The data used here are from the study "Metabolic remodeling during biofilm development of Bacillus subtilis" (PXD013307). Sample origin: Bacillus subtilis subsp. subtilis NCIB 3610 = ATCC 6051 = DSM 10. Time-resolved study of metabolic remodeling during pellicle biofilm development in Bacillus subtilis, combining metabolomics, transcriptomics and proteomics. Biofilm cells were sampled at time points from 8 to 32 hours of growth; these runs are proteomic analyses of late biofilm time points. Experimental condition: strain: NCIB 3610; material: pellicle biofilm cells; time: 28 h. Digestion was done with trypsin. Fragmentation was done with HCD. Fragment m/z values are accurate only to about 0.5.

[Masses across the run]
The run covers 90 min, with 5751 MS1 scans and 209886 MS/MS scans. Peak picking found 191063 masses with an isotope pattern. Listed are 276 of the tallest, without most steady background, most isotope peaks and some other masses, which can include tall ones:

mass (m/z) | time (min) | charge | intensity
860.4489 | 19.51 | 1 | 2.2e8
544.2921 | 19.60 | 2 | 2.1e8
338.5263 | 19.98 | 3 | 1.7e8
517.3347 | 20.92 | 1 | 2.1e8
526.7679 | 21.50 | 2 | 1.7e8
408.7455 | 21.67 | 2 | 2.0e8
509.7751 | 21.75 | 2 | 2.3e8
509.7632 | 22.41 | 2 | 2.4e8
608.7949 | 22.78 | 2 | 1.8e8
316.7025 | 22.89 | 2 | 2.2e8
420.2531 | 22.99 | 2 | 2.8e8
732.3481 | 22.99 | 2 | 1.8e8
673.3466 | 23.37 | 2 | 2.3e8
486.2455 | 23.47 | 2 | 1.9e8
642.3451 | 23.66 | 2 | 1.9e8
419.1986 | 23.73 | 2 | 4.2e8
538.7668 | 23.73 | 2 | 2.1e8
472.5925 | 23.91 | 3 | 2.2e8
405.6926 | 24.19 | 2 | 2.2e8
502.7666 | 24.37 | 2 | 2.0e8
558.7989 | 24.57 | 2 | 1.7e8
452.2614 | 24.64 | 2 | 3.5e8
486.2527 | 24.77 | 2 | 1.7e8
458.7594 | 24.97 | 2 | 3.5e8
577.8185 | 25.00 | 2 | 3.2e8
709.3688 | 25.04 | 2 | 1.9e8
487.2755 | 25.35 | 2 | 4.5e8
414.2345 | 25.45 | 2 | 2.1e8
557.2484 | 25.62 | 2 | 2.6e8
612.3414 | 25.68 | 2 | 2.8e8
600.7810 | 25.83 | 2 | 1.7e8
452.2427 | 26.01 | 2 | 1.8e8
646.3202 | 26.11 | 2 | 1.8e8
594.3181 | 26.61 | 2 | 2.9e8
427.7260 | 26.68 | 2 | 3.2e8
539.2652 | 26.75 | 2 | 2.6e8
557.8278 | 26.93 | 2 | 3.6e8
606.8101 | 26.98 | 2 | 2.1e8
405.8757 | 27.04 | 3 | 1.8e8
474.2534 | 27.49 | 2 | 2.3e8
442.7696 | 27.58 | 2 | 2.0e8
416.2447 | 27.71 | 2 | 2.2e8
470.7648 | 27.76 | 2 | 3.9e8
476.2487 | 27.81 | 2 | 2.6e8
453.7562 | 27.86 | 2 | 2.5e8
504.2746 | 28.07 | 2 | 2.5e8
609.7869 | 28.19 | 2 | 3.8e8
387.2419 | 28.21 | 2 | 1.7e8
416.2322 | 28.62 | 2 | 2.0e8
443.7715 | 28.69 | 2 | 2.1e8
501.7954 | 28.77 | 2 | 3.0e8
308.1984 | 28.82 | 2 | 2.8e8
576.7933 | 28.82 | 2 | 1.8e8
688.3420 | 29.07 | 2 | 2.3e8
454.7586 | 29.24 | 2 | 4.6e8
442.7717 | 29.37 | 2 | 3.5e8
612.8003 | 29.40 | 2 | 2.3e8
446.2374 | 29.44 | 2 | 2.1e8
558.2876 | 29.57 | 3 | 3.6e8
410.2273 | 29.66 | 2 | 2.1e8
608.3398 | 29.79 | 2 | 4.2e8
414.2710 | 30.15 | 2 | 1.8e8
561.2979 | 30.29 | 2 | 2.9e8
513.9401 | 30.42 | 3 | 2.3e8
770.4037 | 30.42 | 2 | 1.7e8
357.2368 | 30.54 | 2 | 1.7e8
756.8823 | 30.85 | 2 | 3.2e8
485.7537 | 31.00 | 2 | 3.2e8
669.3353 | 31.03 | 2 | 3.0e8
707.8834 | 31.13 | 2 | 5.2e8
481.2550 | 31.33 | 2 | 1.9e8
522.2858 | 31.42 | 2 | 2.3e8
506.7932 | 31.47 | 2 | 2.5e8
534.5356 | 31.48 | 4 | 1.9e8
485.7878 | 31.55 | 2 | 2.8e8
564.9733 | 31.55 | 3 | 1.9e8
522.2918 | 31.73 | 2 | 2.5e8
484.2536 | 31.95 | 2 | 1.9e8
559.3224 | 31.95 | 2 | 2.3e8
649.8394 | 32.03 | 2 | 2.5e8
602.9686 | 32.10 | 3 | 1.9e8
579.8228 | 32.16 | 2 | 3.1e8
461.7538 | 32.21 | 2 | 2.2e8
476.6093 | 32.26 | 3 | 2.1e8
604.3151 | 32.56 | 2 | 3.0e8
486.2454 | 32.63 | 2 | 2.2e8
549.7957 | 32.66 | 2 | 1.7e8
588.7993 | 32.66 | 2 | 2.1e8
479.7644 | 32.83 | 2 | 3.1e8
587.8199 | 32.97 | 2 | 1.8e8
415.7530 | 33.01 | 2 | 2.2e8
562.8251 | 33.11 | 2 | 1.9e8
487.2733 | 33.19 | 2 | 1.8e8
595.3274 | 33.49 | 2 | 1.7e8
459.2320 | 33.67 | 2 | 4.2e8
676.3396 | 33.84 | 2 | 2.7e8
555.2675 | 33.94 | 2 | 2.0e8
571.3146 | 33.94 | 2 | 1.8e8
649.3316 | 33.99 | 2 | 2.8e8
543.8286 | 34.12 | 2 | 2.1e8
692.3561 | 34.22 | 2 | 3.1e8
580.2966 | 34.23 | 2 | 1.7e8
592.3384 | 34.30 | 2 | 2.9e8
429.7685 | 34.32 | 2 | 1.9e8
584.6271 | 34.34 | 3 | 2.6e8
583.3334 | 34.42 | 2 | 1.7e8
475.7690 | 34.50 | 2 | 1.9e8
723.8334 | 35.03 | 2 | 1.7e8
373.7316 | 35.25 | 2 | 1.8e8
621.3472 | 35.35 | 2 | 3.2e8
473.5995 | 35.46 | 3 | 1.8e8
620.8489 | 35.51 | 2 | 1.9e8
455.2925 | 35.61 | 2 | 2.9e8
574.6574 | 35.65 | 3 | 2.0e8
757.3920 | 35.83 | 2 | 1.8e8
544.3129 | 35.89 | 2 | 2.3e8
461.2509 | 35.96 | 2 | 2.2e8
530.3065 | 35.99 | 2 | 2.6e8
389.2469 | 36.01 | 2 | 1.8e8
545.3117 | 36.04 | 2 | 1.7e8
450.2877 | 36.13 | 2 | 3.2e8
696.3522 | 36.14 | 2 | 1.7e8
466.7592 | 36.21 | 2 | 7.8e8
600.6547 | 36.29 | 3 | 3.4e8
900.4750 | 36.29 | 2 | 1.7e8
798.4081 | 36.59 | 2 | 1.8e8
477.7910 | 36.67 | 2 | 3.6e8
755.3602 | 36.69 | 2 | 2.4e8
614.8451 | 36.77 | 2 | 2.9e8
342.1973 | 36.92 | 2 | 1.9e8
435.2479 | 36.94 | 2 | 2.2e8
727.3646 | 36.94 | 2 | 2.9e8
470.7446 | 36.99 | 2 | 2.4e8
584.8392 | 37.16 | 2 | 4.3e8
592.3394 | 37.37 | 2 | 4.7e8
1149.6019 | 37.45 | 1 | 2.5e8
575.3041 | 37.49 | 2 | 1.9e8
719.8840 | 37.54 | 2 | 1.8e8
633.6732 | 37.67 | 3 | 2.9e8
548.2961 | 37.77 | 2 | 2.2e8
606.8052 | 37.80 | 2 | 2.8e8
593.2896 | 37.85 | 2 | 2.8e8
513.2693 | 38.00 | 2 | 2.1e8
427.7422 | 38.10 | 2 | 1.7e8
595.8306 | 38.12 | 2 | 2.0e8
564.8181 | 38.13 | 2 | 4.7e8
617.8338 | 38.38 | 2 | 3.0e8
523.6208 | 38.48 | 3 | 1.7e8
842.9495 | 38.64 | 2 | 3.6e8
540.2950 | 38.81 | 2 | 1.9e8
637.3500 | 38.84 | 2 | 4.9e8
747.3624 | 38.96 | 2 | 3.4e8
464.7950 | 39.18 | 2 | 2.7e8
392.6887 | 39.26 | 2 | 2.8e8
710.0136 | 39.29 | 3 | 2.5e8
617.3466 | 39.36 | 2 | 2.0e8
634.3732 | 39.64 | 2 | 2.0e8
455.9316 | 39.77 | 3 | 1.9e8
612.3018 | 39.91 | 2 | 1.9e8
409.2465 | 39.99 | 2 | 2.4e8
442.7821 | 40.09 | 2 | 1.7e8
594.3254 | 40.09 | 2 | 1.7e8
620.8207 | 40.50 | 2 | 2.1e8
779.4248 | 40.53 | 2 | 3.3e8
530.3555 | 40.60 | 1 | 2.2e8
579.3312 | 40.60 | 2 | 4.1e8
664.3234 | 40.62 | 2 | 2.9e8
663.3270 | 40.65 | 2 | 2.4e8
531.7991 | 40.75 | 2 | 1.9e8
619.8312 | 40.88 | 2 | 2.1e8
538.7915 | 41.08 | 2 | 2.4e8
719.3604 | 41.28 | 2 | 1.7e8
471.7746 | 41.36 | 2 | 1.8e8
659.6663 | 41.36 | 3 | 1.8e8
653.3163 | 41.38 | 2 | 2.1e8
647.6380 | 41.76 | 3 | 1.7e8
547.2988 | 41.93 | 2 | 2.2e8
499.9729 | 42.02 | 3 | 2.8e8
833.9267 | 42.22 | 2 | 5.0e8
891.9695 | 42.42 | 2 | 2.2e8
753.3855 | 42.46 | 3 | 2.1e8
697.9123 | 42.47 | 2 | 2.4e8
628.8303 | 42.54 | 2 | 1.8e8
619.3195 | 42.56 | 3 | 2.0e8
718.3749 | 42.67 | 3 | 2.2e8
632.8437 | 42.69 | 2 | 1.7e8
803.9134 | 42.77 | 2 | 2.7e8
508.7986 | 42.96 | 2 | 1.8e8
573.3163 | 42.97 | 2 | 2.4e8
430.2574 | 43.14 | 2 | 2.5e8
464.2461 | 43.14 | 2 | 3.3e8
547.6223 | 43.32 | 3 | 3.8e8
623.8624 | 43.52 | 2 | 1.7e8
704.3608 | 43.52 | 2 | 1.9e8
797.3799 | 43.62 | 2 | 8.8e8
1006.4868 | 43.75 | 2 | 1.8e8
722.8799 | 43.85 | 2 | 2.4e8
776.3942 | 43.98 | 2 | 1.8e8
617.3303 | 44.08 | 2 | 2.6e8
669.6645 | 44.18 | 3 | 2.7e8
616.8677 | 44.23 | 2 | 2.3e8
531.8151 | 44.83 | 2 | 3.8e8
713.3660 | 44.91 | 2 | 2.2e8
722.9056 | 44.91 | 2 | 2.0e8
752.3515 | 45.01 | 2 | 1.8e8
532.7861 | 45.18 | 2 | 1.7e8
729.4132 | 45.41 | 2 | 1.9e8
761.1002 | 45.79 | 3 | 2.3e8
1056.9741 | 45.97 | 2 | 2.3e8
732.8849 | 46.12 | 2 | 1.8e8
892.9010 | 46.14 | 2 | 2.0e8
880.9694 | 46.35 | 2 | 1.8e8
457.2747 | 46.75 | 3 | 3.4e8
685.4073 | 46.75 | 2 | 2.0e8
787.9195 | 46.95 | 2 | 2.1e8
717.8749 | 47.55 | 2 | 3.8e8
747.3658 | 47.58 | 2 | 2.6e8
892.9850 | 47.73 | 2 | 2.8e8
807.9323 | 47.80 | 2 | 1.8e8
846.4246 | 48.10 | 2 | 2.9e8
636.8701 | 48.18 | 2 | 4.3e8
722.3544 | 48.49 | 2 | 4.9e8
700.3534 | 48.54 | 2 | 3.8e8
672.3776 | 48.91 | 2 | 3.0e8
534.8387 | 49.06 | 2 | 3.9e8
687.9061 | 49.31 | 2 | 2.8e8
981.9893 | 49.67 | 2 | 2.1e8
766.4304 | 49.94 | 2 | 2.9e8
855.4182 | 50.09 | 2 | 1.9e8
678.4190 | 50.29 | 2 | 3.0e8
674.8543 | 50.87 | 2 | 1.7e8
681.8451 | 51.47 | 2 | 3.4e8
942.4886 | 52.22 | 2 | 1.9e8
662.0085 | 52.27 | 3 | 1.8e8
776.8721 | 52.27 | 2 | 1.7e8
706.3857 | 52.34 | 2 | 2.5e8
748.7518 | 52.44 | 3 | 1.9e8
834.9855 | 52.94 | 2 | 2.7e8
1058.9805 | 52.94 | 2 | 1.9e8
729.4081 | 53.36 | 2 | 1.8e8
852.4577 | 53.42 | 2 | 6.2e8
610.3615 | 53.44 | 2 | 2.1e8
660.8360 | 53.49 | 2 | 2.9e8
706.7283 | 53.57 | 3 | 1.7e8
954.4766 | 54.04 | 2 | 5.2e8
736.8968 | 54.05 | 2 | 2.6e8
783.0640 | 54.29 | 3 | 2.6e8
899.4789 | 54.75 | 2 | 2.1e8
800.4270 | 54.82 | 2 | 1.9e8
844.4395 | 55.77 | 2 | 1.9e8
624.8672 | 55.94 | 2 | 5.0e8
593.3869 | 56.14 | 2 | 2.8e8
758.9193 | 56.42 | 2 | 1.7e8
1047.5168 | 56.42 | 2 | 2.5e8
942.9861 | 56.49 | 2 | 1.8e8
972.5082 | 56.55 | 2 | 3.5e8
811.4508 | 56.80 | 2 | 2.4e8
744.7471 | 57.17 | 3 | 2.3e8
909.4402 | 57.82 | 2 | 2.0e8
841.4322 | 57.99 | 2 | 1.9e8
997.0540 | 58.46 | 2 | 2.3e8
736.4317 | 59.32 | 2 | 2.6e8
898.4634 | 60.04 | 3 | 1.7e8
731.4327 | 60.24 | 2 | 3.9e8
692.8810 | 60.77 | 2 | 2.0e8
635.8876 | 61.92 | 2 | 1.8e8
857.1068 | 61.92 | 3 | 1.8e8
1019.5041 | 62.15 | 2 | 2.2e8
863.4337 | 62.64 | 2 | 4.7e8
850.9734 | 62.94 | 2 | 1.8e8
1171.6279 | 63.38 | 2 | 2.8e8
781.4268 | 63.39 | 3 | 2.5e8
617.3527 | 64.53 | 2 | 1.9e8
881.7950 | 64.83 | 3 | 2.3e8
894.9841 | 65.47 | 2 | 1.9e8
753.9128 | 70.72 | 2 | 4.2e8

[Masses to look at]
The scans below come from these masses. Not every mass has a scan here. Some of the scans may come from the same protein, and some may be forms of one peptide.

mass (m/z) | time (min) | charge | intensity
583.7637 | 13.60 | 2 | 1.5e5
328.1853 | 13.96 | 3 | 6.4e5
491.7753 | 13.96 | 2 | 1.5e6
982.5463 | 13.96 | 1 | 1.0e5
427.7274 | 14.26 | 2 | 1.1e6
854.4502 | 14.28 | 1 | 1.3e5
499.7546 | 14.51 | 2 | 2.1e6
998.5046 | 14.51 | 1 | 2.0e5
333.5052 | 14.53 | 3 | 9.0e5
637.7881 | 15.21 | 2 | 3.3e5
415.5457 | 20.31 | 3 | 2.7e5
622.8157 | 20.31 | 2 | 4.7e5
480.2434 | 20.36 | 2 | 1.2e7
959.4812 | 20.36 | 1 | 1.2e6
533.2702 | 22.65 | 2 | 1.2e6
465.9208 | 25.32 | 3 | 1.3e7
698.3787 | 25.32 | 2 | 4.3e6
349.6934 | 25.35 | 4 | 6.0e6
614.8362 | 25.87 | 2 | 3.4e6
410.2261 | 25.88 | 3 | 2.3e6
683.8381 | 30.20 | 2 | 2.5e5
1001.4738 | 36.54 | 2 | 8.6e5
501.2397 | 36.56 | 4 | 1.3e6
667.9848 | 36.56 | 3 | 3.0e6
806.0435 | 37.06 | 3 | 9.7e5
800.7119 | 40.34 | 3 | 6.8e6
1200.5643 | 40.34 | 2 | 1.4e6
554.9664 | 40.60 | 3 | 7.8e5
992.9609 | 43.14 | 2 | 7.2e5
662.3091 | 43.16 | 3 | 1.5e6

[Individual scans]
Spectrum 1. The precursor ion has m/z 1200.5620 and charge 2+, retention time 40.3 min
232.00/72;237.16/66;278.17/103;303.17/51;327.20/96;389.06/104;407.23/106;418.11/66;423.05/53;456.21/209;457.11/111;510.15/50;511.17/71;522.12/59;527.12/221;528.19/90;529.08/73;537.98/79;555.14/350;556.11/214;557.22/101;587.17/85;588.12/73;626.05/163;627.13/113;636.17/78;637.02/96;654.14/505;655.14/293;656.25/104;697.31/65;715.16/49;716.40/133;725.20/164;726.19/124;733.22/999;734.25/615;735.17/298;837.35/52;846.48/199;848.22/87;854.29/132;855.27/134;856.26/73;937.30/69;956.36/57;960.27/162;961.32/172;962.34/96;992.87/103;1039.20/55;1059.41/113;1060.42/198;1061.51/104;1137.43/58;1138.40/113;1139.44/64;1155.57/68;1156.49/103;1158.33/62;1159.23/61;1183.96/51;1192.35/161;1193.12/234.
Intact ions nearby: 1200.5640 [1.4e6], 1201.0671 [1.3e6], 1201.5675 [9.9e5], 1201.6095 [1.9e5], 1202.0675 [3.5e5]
Top hit: C[Carbamidomethyl]AADHVAETTVSVVNLPNDEMK
Conf.: confident, 99%
Identified fragments: b2 (232.00), y2 (278.17), b3 (303.17), y3-H2O (389.06), y3 (407.23), b4 (418.11), y4 (522.12), a5 (527.12), b5 (555.14), b6 (654.14), a7 (697.31), y6-H2O (715.16), b7 (725.20), y6 (733.22), y6 isotope (734.25), b8 (854.29), b9-H2O (937.30), y8 (960.27), y9 (1059.41), b11-H2O (1137.43), b11 (1155.57)

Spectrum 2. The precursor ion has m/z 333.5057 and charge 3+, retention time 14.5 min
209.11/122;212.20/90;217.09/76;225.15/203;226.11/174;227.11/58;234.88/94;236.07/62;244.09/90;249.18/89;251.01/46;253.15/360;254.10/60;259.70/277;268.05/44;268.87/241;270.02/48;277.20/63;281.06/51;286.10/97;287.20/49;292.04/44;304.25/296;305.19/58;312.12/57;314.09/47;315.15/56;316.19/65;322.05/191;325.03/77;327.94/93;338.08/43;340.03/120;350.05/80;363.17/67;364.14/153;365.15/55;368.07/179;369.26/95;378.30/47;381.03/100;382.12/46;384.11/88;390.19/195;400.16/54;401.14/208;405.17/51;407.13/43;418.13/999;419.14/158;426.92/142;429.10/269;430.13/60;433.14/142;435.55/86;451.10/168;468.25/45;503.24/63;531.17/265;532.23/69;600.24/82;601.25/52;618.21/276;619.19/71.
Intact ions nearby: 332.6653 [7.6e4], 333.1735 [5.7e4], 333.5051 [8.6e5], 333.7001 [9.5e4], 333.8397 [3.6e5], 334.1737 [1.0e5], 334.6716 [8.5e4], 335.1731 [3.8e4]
Top hit: KDHSLNER
Conf.: confident, 99%
Identified fragments: b2 (244.09), y2-H2O (286.10), b3 (381.03), y3 (418.13), y3 isotope (419.14), y7 2+ (435.55), y4 (531.17), y4 isotope (532.23), y5 (618.21), y5 isotope (619.19)

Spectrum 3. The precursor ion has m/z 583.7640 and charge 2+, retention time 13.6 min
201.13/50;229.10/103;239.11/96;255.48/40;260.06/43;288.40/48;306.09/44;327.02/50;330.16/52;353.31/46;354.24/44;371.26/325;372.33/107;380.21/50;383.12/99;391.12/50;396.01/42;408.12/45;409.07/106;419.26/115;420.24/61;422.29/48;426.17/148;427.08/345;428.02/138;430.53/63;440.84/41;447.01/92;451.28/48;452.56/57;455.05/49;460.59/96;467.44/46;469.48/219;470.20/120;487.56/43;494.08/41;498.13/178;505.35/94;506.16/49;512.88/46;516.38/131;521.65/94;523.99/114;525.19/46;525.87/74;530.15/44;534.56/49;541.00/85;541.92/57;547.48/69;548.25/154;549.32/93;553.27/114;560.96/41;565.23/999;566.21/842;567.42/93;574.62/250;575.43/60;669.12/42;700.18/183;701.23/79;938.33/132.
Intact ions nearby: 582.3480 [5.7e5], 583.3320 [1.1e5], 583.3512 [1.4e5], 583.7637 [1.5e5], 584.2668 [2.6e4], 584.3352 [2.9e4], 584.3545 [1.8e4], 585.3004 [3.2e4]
Top hit: VETHSDDAHR
Conf.: confident, 99%
Identified fragments: a2 (201.13), b2 (229.10), b3 (330.16), y3 (383.12), y7 2+ or b8-H2O 2+ (419.26), y4 (498.13), prec-H2O 2+ (574.62), b6 (669.12), y6 (700.18), y6 isotope (701.23), y8 (938.33)

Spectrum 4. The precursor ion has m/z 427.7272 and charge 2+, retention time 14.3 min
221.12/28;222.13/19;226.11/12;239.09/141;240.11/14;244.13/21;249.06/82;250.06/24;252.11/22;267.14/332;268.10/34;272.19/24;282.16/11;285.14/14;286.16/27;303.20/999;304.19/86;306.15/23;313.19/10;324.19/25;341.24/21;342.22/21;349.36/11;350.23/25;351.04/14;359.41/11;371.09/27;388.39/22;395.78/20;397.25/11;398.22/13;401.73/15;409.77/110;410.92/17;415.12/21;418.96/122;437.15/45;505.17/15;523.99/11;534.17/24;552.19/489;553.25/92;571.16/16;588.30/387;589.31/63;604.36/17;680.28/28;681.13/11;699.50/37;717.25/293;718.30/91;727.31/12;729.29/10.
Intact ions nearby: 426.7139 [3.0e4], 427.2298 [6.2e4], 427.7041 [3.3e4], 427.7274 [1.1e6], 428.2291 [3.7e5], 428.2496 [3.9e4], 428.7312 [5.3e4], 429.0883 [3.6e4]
Top hit: HEGIDKR
Conf.: confident, 99%
Identified fragments: a2 (239.09), b2-H2O (249.06), b2 (267.14), y2-NH3 (286.16), y2 (303.20), b3-H2O (306.15), b3 (324.19), prec-H2O 2+ (418.96), b4 (437.15), b5-H2O (534.17), b5 (552.19), b5 isotope (553.25), y5 (588.30), y5 isotope (589.31), b6 (680.28), b6 isotope (681.13), y6 (717.25), y6 isotope (718.30)

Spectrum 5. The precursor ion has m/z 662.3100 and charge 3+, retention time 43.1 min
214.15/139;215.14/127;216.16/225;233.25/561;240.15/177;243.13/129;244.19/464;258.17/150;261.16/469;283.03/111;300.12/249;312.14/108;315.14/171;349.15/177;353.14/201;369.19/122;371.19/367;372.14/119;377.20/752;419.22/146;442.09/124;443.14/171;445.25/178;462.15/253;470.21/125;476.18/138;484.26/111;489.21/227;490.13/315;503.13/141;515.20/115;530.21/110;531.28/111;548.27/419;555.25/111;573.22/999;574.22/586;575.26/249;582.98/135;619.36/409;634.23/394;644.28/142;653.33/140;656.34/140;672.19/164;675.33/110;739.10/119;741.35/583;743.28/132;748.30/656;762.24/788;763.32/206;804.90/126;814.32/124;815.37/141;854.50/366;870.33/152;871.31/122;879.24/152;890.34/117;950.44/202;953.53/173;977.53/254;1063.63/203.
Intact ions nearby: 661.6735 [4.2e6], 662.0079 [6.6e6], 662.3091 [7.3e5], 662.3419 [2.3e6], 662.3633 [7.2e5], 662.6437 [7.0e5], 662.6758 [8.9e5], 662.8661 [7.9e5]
Top hit: [Gln->pyro-Glu]-QQHIEEMESKVDEMIR
Conf.: confident, 99%
Identified fragments: b2 (240.15), a3 (349.15), b3 (377.20), y3 (419.22), y8 2+ (489.21), b4 (490.13), y4-H2O (530.21), y4 (548.27), b5 or y10 2+ (619.36), prec-H2O 3+ (656.34), b6 or y12 2+ (748.30), y6 (762.24), y6 isotope (763.32), y13 2+ (804.90), b7 (879.24), y7 (890.34), y8 (977.53)

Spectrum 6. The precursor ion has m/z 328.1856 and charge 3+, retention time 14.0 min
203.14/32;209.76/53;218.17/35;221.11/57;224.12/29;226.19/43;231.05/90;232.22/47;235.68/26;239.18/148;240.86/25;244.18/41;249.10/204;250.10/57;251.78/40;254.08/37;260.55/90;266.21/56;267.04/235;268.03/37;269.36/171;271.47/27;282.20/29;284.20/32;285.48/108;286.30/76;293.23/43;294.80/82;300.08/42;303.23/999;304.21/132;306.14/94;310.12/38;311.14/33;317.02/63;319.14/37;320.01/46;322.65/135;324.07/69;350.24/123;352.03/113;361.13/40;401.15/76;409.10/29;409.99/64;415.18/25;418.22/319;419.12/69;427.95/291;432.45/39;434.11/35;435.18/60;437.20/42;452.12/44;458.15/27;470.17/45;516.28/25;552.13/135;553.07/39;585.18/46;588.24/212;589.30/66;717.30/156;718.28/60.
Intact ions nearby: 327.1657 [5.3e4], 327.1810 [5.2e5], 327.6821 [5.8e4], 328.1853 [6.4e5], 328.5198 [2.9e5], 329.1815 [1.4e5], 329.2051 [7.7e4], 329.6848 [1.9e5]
Relative to scan 4, the neutral mass is about 128.10 Da heavier. Shared peaks include scan 4's y2, y5 and y6. Moved by the same mass: that scan's b3 to 452.12 (b4 here).
Top hit: KHEGIDKR
Conf.: confident, 99%
Identified fragments: b2-NH3 (249.10), y5 2+ (294.80), y2 (303.23), y6-H2O 2+ (350.24), y3 (418.22), y3 isotope (419.12), y7 2+ (427.95), b4 (452.12), y5 (588.24), y5 isotope (589.30), y6 (717.30), y6 isotope (718.28)

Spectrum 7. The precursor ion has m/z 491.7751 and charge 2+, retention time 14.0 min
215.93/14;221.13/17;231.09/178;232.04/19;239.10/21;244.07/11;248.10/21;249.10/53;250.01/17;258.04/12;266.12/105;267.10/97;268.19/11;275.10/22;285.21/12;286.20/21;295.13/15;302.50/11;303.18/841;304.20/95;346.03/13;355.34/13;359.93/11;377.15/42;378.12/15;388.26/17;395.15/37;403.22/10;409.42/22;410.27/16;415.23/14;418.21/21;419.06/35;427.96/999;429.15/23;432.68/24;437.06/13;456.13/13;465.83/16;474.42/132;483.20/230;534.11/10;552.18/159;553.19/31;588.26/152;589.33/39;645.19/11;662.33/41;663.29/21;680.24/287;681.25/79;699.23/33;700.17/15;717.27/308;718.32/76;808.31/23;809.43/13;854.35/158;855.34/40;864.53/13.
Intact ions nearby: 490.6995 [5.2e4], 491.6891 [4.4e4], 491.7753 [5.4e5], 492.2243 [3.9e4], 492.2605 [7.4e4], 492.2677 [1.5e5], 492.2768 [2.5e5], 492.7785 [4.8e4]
The same neutral mass as scan 6, at another charge and at about the same time. Shared peaks include that scan's y2, y3, y5, y6 and y7 2+.
Top hit: KHEGIDKR
Conf.: confident, 99%
Identified fragments: b2-H2O (248.10), b2-NH3 (249.10), b2 (266.12), y2 (303.18), b3-H2O (377.15), b3 (395.15), y3 (418.21), y7 2+ (427.96), y5 (588.26), y5 isotope (589.33), b6-H2O (662.33), b6 (680.24), b6 isotope (681.25), y6-H2O (699.23), y6-H2O isotope (700.17), y6 (717.27), y6 isotope (718.32), b7 (808.31), b7 isotope (809.43), y7 (854.35), y7 isotope (855.34)

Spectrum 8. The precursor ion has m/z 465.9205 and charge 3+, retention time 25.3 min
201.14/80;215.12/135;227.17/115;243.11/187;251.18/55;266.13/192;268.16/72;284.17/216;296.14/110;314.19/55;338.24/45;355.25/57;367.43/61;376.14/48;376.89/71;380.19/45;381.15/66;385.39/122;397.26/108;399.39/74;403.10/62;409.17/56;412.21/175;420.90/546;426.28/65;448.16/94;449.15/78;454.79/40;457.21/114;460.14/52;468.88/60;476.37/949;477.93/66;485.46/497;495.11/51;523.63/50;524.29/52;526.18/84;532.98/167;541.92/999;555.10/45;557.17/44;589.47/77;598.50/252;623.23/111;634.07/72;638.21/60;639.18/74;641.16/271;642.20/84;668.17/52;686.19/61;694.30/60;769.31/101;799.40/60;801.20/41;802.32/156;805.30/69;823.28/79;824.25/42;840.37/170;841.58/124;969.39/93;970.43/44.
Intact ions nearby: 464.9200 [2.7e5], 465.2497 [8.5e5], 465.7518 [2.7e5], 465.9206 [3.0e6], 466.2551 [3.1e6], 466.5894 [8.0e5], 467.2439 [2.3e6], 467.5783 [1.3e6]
Top hit: EALLEAKDEIHK
Conf.: confident, 99%
Identified fragments: b2 (201.14), y2-H2O (266.13), y2 (284.17), b3-H2O (296.14), y6 2+ (385.39), y3 (397.26), b4-H2O (409.17), y7 2+ (420.90), y8-H2O 2+ (476.37), y8 2+ (485.46), y4 (526.18), y9 2+ (541.92), y10 2+ (598.50), y5-H2O (623.23), y5 (641.16), y5 isotope (642.20), y6 (769.31), y7 (840.37), y8 (969.39), y8 isotope (970.43)

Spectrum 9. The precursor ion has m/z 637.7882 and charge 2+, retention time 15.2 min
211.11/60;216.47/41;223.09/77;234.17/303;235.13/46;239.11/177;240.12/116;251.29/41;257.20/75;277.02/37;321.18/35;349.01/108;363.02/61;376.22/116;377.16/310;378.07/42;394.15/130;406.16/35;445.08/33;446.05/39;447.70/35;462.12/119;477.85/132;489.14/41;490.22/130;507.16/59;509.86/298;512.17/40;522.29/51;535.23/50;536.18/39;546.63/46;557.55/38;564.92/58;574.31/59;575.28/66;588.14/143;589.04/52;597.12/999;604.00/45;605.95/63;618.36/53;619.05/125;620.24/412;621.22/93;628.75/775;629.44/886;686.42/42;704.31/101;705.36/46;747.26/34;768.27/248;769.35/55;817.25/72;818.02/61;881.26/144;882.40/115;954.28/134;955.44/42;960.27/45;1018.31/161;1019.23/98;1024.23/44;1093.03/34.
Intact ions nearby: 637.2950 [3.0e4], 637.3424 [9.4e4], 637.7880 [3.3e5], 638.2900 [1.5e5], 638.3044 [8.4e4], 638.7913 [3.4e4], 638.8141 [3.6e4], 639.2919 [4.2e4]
Top hit: QQHIEEM[Oxidation]ESK
Conf.: confident, 99%
Identified fragments: y2 (234.17), b2-H2O (239.11), b2 (257.20), y3 (363.02), b3-H2O (376.22), b3-NH3 (377.16), b3-NH3 isotope (378.07), b3 (394.15), b4-H2O (489.14), b4-NH3 (490.22), b4 (507.16), y8 2+ or y4 (509.86), b5-H2O (618.36), prec-H2O 2+ (628.75), b6-H2O (747.26), y6 (768.27), y6 isotope (769.35), y7 (881.26), y8 (1018.31), y8 isotope (1019.23), b8-NH3 (1024.23)

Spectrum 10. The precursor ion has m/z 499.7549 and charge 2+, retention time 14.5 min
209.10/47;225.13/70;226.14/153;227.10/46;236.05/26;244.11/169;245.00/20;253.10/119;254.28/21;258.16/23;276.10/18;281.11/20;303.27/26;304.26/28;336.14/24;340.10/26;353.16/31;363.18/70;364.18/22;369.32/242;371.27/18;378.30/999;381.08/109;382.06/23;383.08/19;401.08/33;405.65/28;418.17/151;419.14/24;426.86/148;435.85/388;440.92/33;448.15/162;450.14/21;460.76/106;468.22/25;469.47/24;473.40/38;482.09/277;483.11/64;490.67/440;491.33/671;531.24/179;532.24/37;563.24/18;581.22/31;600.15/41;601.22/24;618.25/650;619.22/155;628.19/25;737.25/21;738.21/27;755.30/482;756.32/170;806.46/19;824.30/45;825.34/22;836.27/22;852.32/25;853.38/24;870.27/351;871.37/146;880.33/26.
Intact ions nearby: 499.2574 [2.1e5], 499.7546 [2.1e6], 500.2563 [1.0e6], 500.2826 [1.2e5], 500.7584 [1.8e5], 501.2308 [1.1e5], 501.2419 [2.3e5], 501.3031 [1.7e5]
The same neutral mass as scan 2, at another charge and at about the same time. Shared peaks include that scan's b2, b3, y3, y4, y5 and y7 2+.
Top hit: KDHSLNER
Conf.: confident, 99%
Identified fragments: b2-H2O (226.14), b2 (244.11), a3 (353.16), b3-H2O (363.18), y6-H2O 2+ (369.32), y6 2+ (378.30), b3 (381.08), b3 isotope (382.06), y3-NH3 (401.08), y3 (418.17), y3 isotope (419.14), y7-H2O 2+ (426.86), y7 2+ (435.85), b4-H2O (450.14), b4 (468.22), prec-H2O 2+ (490.67), y4 (531.24), y4 isotope (532.24), b5-H2O (563.24), b5 (581.22), y5-H2O (600.15), y5 (618.25), y5 isotope (619.22), y6-H2O (737.25), y6 (755.30), y6 isotope (756.32), b7 (824.30), b7 isotope (825.34), y7-H2O (852.32), y7 (870.27), y7 isotope (871.37)

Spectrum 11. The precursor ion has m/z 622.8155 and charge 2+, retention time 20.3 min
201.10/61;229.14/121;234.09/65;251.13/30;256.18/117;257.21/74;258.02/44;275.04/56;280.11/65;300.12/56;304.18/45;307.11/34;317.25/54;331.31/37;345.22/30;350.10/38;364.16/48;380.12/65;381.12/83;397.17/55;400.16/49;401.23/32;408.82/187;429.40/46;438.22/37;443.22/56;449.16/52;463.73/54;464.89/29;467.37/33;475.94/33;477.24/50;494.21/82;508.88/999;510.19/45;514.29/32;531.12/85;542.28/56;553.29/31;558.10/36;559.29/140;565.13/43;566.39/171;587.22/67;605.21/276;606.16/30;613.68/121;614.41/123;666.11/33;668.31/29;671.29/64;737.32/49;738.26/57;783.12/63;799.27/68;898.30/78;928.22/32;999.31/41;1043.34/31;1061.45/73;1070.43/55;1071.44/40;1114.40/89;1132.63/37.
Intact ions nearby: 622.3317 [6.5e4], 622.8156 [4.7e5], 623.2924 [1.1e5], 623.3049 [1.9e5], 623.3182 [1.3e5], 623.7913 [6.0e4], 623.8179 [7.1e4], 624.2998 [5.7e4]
Top hit: IDAEQEVRER
Conf.: confident, 99%
Identified fragments: a2 (201.10), b2 (229.14), b3 (300.12), y2 (304.18), y6 2+ (408.82), y3-NH3 (443.22), y8 2+ (508.88), y4-NH3 (542.28), y4 (559.29), y9 2+ (566.39), prec-H2O 2+ (613.68), b6-H2O (668.31), y5-NH3 (671.29), b9 (1070.43), b9 isotope (1071.44), y9-NH3 (1114.40)

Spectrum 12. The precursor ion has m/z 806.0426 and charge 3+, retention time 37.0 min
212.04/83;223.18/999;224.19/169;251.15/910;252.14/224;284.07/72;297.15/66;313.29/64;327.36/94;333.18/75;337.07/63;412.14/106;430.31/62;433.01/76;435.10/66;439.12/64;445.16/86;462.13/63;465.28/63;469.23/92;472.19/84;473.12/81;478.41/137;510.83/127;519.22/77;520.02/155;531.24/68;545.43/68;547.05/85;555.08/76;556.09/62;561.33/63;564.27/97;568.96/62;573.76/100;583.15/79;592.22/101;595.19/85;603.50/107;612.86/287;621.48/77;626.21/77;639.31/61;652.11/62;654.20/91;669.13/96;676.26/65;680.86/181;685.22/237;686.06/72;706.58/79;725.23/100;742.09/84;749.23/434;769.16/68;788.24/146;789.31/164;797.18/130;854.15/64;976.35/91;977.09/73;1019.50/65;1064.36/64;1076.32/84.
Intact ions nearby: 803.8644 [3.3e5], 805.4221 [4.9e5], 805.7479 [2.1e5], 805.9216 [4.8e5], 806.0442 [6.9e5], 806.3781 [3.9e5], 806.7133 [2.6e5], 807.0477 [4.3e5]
Relative to scan 1, the neutral mass is about 16.00 Da heavier. The peaks in common include scan 1's b5, b6, b7 and b8. Shifted by that mass: scan 1's y6 to 749.23, y8 to 976.35.
Top hit: C[Carbamidomethyl]AADHVAETTVSVVNLPNDEM[Oxidation]K
Conf.: confident, 99%
Identified fragments: y3 2+ (212.04), b9 2+ (478.41), b5 (555.08), b12-H2O 2+ (612.86), y5 (652.11), b6 (654.20), y12 2+ (680.86), b7 (725.23), y6 (749.23), b8 (854.15), y8 (976.35)

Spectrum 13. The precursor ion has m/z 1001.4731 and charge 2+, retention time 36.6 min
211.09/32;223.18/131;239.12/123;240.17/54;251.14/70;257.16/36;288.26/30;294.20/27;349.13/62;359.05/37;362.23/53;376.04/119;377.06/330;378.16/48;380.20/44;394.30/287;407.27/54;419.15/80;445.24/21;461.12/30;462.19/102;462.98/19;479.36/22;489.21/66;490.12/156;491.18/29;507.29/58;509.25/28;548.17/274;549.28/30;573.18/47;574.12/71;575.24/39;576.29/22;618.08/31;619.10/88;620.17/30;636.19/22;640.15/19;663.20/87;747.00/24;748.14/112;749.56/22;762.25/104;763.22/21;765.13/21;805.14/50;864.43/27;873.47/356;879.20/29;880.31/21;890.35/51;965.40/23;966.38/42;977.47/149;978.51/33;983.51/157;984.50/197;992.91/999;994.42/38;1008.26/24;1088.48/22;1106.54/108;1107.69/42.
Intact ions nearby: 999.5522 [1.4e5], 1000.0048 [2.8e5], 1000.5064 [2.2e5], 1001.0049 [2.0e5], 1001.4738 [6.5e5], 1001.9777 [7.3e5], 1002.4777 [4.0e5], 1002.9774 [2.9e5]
Compared with scan 5, this peptide measures about 17.02 Da heavier. Shared peaks include that scan's y3, y4, y6, y7 and y8. Shifted by that mass: that scan's b2 to 257.16, b3 to 394.30, b4 to 507.29.
Top hit: QQHIEEMESKVDEMIR
Conf.: confident, 99%
Identified fragments: b2-H2O (239.12), b2 (257.16), y2 (288.26), b3-H2O (376.04), b3-NH3 (377.06), b3-NH3 isotope (378.16), b3 (394.30), y3 (419.15), b4-NH3 (490.12), b4-NH3 isotope (491.18), b4 (507.29), y4 (548.17), y4 isotope (549.28), b5-NH3 or y10 2+ (619.10), b5 (636.19), y5 (663.20), b6-NH3 or y12 2+ (748.14), y6 (762.25), y6 isotope (763.22), y14 2+ (873.47), b7-NH3 (879.20), b7-NH3 isotope (880.31), y7 (890.35), y8 (977.47), y8 isotope (978.51), b8-NH3 (1008.26), y9-H2O (1088.48), y9 (1106.54), y9 isotope (1107.69)

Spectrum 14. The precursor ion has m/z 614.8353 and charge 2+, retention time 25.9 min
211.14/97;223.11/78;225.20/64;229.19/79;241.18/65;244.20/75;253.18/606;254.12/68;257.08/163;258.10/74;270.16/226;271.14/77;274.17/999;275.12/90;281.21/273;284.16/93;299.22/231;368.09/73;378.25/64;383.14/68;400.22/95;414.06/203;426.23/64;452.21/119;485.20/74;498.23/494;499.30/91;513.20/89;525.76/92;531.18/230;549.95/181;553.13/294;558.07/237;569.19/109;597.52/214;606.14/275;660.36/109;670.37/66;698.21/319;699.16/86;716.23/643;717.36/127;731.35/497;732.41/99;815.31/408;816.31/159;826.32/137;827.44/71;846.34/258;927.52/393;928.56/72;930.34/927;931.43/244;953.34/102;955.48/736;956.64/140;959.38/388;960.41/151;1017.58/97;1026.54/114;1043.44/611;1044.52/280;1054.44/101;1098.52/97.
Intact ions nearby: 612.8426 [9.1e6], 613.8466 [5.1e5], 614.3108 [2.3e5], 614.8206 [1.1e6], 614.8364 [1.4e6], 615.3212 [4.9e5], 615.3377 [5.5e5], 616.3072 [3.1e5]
Top hit: LRIDAEQEVR
Conf.: confident, 99%
Identified fragments: b2-NH3 (253.18), y2-NH3 (257.08), b2 (270.16), y2 (274.17), b3 (383.14), b4 (498.23), b4 isotope (499.30), y4-H2O (513.20), y4 (531.18), b5 (569.19), y5 (660.36), a6 (670.37), b6 (698.21), b6 isotope (699.16), y6 (731.35), y6 isotope (732.41), b7 (826.32), b7 isotope (827.44), y7 (846.34), b8 (955.48), b8 isotope (956.64), y8 (959.38), y8 isotope (960.41), a9 (1026.54), b9 (1054.44), y9-NH3 (1098.52)

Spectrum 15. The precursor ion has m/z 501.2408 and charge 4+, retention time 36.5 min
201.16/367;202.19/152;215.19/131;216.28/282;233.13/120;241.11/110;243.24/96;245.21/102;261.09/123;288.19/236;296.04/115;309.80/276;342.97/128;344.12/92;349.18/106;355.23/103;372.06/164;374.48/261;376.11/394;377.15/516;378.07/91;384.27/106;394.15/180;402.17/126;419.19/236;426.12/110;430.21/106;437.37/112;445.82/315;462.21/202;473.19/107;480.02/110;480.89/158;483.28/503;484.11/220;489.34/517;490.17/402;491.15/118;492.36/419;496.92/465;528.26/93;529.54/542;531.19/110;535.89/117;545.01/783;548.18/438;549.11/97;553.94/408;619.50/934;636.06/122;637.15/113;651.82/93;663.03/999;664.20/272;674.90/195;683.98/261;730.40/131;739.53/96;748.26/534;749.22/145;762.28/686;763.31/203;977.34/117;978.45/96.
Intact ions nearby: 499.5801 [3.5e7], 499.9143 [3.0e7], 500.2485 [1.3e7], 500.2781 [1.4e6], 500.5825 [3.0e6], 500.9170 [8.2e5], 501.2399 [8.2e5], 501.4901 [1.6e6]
Same neutral mass as scan 13, in a different charge state and at about the same time. Shared peaks include that scan's b3, y2, y3, y4, y5, y6 and y8.
Top hit: QQHIEEMESKVDEMIR
Conf.: confident, 99%
Identified fragments: y2 (288.19), b3-H2O (376.11), b3 (394.15), y3-NH3 (402.17), y3 (419.19), y7 2+ (445.82), y8 2+ (489.34), prec-H2O 4+ (496.92), y4 (548.18), y4 isotope (549.11), y9 2+ (553.94), y10 2+ (619.50), y5 (663.03), y5 isotope (664.20), y11 2+ (683.98), y12 2+ (748.26), y6 (762.28), y6 isotope (763.31), y8 (977.34)

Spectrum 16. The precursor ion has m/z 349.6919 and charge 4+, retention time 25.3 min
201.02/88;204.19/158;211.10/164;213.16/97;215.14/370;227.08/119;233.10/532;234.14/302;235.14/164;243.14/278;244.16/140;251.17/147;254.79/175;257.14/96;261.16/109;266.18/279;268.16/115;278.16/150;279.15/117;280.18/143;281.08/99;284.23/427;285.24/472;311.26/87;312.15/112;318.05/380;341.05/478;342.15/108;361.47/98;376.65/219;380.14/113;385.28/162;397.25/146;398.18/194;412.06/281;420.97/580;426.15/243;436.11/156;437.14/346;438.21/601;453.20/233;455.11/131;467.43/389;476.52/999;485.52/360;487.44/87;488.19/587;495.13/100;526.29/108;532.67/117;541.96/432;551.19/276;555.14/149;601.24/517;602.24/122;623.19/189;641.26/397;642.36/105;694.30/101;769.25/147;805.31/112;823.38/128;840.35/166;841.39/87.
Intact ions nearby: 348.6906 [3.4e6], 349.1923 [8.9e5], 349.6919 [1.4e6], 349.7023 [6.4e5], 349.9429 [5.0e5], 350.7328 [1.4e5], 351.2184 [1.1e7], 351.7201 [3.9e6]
Same neutral mass as scan 8, at another charge and at about the same time. Shared peaks include scan 8's y3, y4, y5, y6 2+, y7, y7 2+, y8 2+ and y9 2+.
Top hit: EALLEAKDEIHK
Conf.: confident, 99%
Identified fragments: b2 (201.02), y2-H2O (266.18), y2 (284.23), y6 2+ (385.28), y3 (397.25), y7 2+ (420.97), y8 2+ (485.52), y4 (526.29), y9 2+ (541.96), y5 (641.26), y5 isotope (642.36), y7 (840.35), y7 isotope (841.39)

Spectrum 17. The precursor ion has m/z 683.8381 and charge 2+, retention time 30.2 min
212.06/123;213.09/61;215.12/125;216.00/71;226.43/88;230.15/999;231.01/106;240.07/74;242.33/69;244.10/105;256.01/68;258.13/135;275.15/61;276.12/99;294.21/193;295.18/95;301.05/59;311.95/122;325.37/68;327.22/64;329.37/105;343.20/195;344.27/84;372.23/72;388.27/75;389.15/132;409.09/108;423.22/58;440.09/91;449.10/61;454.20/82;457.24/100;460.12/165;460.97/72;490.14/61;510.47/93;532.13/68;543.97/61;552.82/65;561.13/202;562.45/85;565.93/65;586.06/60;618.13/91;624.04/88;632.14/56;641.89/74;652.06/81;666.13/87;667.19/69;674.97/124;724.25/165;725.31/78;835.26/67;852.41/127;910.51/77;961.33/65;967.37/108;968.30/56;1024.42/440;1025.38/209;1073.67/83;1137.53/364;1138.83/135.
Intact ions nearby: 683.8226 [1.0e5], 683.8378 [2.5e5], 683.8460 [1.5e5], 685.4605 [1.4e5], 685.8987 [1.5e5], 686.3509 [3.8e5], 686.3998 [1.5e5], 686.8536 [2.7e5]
Top hit: QAEQFMEDLKK
Conf.: leaning, 65%
Alternative assignments: anything else - doubtful, 35%
Identified fragments: y2-NH3 (258.13), y2 (275.15), a3 (301.05), b3-NH3 (311.95), b3 (329.37), y3 (388.27), b4-NH3 (440.09), b4 (457.24), prec-H2O 2+ (674.97), y7 (910.51), b8-H2O (961.33)

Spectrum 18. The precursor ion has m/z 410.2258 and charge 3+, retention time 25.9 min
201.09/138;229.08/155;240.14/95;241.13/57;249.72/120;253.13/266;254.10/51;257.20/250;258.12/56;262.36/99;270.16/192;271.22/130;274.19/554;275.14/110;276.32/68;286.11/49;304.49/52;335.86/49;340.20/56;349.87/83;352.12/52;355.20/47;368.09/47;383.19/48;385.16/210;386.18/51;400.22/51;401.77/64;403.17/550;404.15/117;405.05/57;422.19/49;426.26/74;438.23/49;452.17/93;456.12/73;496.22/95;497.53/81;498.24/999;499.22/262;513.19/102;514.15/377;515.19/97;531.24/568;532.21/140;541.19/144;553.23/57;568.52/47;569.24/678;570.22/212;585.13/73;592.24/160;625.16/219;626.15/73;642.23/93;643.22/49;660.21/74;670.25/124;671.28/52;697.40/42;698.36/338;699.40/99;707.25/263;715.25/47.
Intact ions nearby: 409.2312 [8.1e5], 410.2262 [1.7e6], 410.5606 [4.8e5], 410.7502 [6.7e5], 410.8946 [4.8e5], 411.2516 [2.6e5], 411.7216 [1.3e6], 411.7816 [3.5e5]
Same neutral mass as scan 14, in a different charge state and at about the same time. Shared peaks include scan 14's b2, b3, b4, b5, b6, y2, y4 and y5.
Top hit: LRIDAEQEVR
Conf.: confident, 99%
Identified fragments: b4 2+ (249.72), b2-NH3 (253.13), b2 (270.16), y2 (274.19), b6 2+ (349.87), a3 (355.20), b3 (383.19), y3-H2O (385.16), y3 (403.17), y3 isotope (404.15), b4 (498.24), b4 isotope (499.22), y4-H2O (513.19), y4 (531.24), y4 isotope (532.21), b5 (569.24), b5 isotope (570.22), y5 (660.21), b6 (698.36), b6 isotope (699.40)

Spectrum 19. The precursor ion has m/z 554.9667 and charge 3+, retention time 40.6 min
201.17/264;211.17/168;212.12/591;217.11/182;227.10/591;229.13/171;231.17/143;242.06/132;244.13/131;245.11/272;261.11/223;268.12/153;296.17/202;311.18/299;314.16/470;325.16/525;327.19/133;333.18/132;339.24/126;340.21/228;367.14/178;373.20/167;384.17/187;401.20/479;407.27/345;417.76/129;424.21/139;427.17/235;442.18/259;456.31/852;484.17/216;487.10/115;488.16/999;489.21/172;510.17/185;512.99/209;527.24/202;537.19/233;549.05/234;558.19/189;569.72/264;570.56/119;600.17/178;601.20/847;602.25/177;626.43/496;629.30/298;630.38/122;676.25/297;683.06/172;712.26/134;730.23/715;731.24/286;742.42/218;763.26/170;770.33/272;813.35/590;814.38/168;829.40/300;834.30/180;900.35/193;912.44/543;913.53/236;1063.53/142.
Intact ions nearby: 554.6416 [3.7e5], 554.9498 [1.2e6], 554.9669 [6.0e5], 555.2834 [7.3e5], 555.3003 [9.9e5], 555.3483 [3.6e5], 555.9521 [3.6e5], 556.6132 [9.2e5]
Top hit: GSGPIILLVHGGGGDADK
Conf.: confident, 99%
Identified fragments: y2-NH3 (245.11), y3 (333.18), y9 2+ (407.27), y15 3+ or y5-NH3 (488.16), prec-H2O 3+ (549.05), y12 2+ (569.72), y13 2+ (626.43), y8 (676.25), y14 2+ (683.06), y9 (813.35), y9 isotope (814.38), y10 (912.44), y10 isotope (913.53)

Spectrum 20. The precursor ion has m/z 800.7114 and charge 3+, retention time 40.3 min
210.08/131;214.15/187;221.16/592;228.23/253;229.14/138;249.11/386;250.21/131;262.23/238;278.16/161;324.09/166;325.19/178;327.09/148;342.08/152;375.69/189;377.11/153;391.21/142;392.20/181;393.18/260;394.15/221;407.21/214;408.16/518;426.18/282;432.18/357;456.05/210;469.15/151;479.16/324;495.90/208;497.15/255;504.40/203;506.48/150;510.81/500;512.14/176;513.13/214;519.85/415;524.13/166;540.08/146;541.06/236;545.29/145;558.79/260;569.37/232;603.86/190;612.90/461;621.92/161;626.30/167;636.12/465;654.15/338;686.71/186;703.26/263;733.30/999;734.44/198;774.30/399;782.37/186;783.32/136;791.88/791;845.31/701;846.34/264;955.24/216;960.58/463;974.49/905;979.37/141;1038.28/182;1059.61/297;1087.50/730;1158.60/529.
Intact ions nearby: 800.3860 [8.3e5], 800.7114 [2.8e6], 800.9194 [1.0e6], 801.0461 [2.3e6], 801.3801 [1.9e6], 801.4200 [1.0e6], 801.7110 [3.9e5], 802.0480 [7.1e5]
The same neutral mass as scan 1, at another charge and at about the same time. Recurring here: scan 1's b6, y2, y3, y6, y8 and y9.
Top hit: C[Carbamidomethyl]AADHVAETTVSVVNLPNDEMK
Conf.: confident, 98%
Identified fragments: y2 (278.16), y3 (407.21), b11-H2O 2+ (569.37), b12-H2O 2+ (612.90), b12 2+ (621.92), a6 (626.30), y5 (636.12), b6 (654.15), y6 (733.30), y6 isotope (734.44), y14 2+ (774.30), b9 (955.24), y8 (960.58), y9 (1059.61), y10 (1158.60)

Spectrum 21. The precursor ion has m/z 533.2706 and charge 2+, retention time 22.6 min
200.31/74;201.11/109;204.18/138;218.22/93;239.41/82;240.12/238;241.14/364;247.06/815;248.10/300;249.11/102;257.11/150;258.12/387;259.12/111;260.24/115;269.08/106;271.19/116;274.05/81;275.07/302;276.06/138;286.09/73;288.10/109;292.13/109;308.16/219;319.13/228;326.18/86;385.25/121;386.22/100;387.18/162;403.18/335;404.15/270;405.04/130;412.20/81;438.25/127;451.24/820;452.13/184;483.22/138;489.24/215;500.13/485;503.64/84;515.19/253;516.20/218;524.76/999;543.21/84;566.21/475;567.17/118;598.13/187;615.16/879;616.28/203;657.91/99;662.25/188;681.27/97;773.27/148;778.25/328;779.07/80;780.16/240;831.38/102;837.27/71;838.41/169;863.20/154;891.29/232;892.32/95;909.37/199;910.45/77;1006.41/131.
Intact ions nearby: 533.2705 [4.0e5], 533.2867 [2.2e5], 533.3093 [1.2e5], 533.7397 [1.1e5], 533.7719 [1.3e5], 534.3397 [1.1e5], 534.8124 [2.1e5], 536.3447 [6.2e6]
Top hit: REVDDYIR
Conf.: confident, 99%
Identified fragments: a2 (258.12), b2-NH3 (269.08), b2 (286.09), y2 (288.10), b3 (385.25), y3 (451.24), y3 isotope (452.13), b4-NH3 (483.22), b4 (500.13), y4 (566.21), y4 isotope (567.17), b5-NH3 (598.13), b5 (615.16), b5 isotope (616.28), y5 (681.27), b6 (778.25), b6 isotope (779.07), y6 (780.16), b7 (891.29), y7 (909.37), y7 isotope (910.45)

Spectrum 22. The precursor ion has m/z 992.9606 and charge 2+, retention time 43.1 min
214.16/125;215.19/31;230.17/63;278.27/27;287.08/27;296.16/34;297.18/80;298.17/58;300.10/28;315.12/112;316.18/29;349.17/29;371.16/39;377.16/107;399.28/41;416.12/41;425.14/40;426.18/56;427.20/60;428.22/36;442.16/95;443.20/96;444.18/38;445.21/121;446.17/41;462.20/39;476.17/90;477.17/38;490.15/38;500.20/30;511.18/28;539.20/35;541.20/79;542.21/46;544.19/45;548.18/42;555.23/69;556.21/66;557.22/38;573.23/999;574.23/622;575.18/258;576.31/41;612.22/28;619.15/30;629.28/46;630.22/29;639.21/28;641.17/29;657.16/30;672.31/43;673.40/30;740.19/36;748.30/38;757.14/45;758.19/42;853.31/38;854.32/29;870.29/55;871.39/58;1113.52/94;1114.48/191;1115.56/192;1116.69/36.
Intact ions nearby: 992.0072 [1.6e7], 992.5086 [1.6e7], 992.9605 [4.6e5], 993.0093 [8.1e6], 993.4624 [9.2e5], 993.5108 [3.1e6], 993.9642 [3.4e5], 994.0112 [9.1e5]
Top hit: [Gln->pyro-Glu]-QQHIEEMESKVDEMIR
Conf.: fairly confident, 90%
Identified fragments: a3 (349.17), b3 (377.16), a4 (462.20), b4 (490.15), b6 (748.30)

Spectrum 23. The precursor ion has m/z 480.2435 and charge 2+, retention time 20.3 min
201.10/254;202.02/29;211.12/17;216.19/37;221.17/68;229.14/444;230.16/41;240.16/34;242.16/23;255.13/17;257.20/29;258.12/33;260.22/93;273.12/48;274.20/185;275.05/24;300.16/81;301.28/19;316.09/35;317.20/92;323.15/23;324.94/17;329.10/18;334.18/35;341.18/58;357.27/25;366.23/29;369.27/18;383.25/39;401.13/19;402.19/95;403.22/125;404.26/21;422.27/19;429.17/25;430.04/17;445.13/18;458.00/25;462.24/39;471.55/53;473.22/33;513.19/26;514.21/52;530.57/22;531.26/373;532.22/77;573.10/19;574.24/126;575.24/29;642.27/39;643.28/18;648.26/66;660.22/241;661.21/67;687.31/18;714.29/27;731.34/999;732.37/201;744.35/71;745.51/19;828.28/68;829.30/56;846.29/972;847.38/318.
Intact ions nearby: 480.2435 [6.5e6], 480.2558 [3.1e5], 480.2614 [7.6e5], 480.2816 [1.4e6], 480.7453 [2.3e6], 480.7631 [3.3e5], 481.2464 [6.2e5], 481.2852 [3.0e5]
Against scan 18, the neutral mass is about 269.18 Da lighter. Recurring here: scan 18's y2, y3, y4 and y5. Shifted by that mass: that scan's b4 to 229.14 (b2 here), b5 to 300.16 (b3 here), b6 to 429.17 (b4 here).
Top hit: IDAEQEVR
Conf.: confident, 99%
Identified fragments: a2 (201.10), b2-H2O (211.12), b2 (229.14), y2 (274.20), b3 (300.16), y6 2+ (366.23), y3 (403.22), y3 isotope (404.26), b4 (429.17), y4-H2O (513.19), y4-NH3 (514.21), y4 (531.26), y4 isotope (532.22), y5-H2O (642.27), y5 (660.22), y5 isotope (661.21), y6-NH3 (714.29), y6 (731.34), y6 isotope (732.37), y7-H2O (828.28), y7 (846.29), y7 isotope (847.38)

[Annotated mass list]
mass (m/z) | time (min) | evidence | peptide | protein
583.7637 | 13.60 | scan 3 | VETHSDDAHR | yraK
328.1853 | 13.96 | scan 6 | KHEGIDKR | rny
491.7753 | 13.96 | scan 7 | KHEGIDKR | rny
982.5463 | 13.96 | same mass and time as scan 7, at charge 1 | KHEGIDKR | rny
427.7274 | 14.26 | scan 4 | HEGIDKR | rny
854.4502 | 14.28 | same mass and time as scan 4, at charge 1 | HEGIDKR | rny
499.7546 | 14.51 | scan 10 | KDHSLNER | rny
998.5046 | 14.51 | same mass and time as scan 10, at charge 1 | KDHSLNER | rny
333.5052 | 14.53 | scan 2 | KDHSLNER | rny
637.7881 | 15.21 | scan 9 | QQHIEEM[Oxidation]ESK | rny
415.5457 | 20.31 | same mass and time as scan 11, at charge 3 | IDAEQEVRER | rny
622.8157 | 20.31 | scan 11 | IDAEQEVRER | rny
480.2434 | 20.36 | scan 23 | IDAEQEVR | rny
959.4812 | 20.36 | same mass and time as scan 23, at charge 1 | IDAEQEVR | rny
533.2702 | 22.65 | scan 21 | REVDDYIR | rny
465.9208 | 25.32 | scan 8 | EALLEAKDEIHK | rny
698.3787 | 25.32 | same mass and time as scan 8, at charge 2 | EALLEAKDEIHK | rny
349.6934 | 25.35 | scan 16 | EALLEAKDEIHK | rny
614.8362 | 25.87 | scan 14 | LRIDAEQEVR | rny
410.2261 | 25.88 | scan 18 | LRIDAEQEVR | rny
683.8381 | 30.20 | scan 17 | QAEQFMEDLKK (uncertain) | yraK, if the peptide is right
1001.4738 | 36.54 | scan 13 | QQHIEEMESKVDEMIR | rny
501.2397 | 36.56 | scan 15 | QQHIEEMESKVDEMIR | rny
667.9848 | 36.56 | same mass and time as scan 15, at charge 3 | QQHIEEMESKVDEMIR | rny
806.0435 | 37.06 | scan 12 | C[Carbamidomethyl]AADHVAETTVSVVNLPNDEM[Oxidation]K | rny
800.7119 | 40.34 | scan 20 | C[Carbamidomethyl]AADHVAETTVSVVNLPNDEMK | rny
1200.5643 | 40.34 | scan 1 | C[Carbamidomethyl]AADHVAETTVSVVNLPNDEMK | rny
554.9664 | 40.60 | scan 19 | GSGPIILLVHGGGGDADK | yraK
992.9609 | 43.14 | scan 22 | [Gln->pyro-Glu]-QQHIEEMESKVDEMIR | rny
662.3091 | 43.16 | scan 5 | [Gln->pyro-Glu]-QQHIEEMESKVDEMIR | rny

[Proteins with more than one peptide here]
- Scans 1, 2, 4, 5, 6, 7, 8, 9, 10, 11, 12, 13, 14, 15, 16, 18, 20, 21, 22 and 23: 11 peptides of Ribonuclease Y (rny, O31774). These scans cover residues 57-80, 101-108, 115-138, 201-222 and 293-300 of its 520 residues.
- Scans 3 and 19: 2 peptides of Uncharacterized hydrolase YraK (yraK, O07937). These scans cover residues 21-38 and 74-83 of its 271 residues. Scan 17 may belong here too.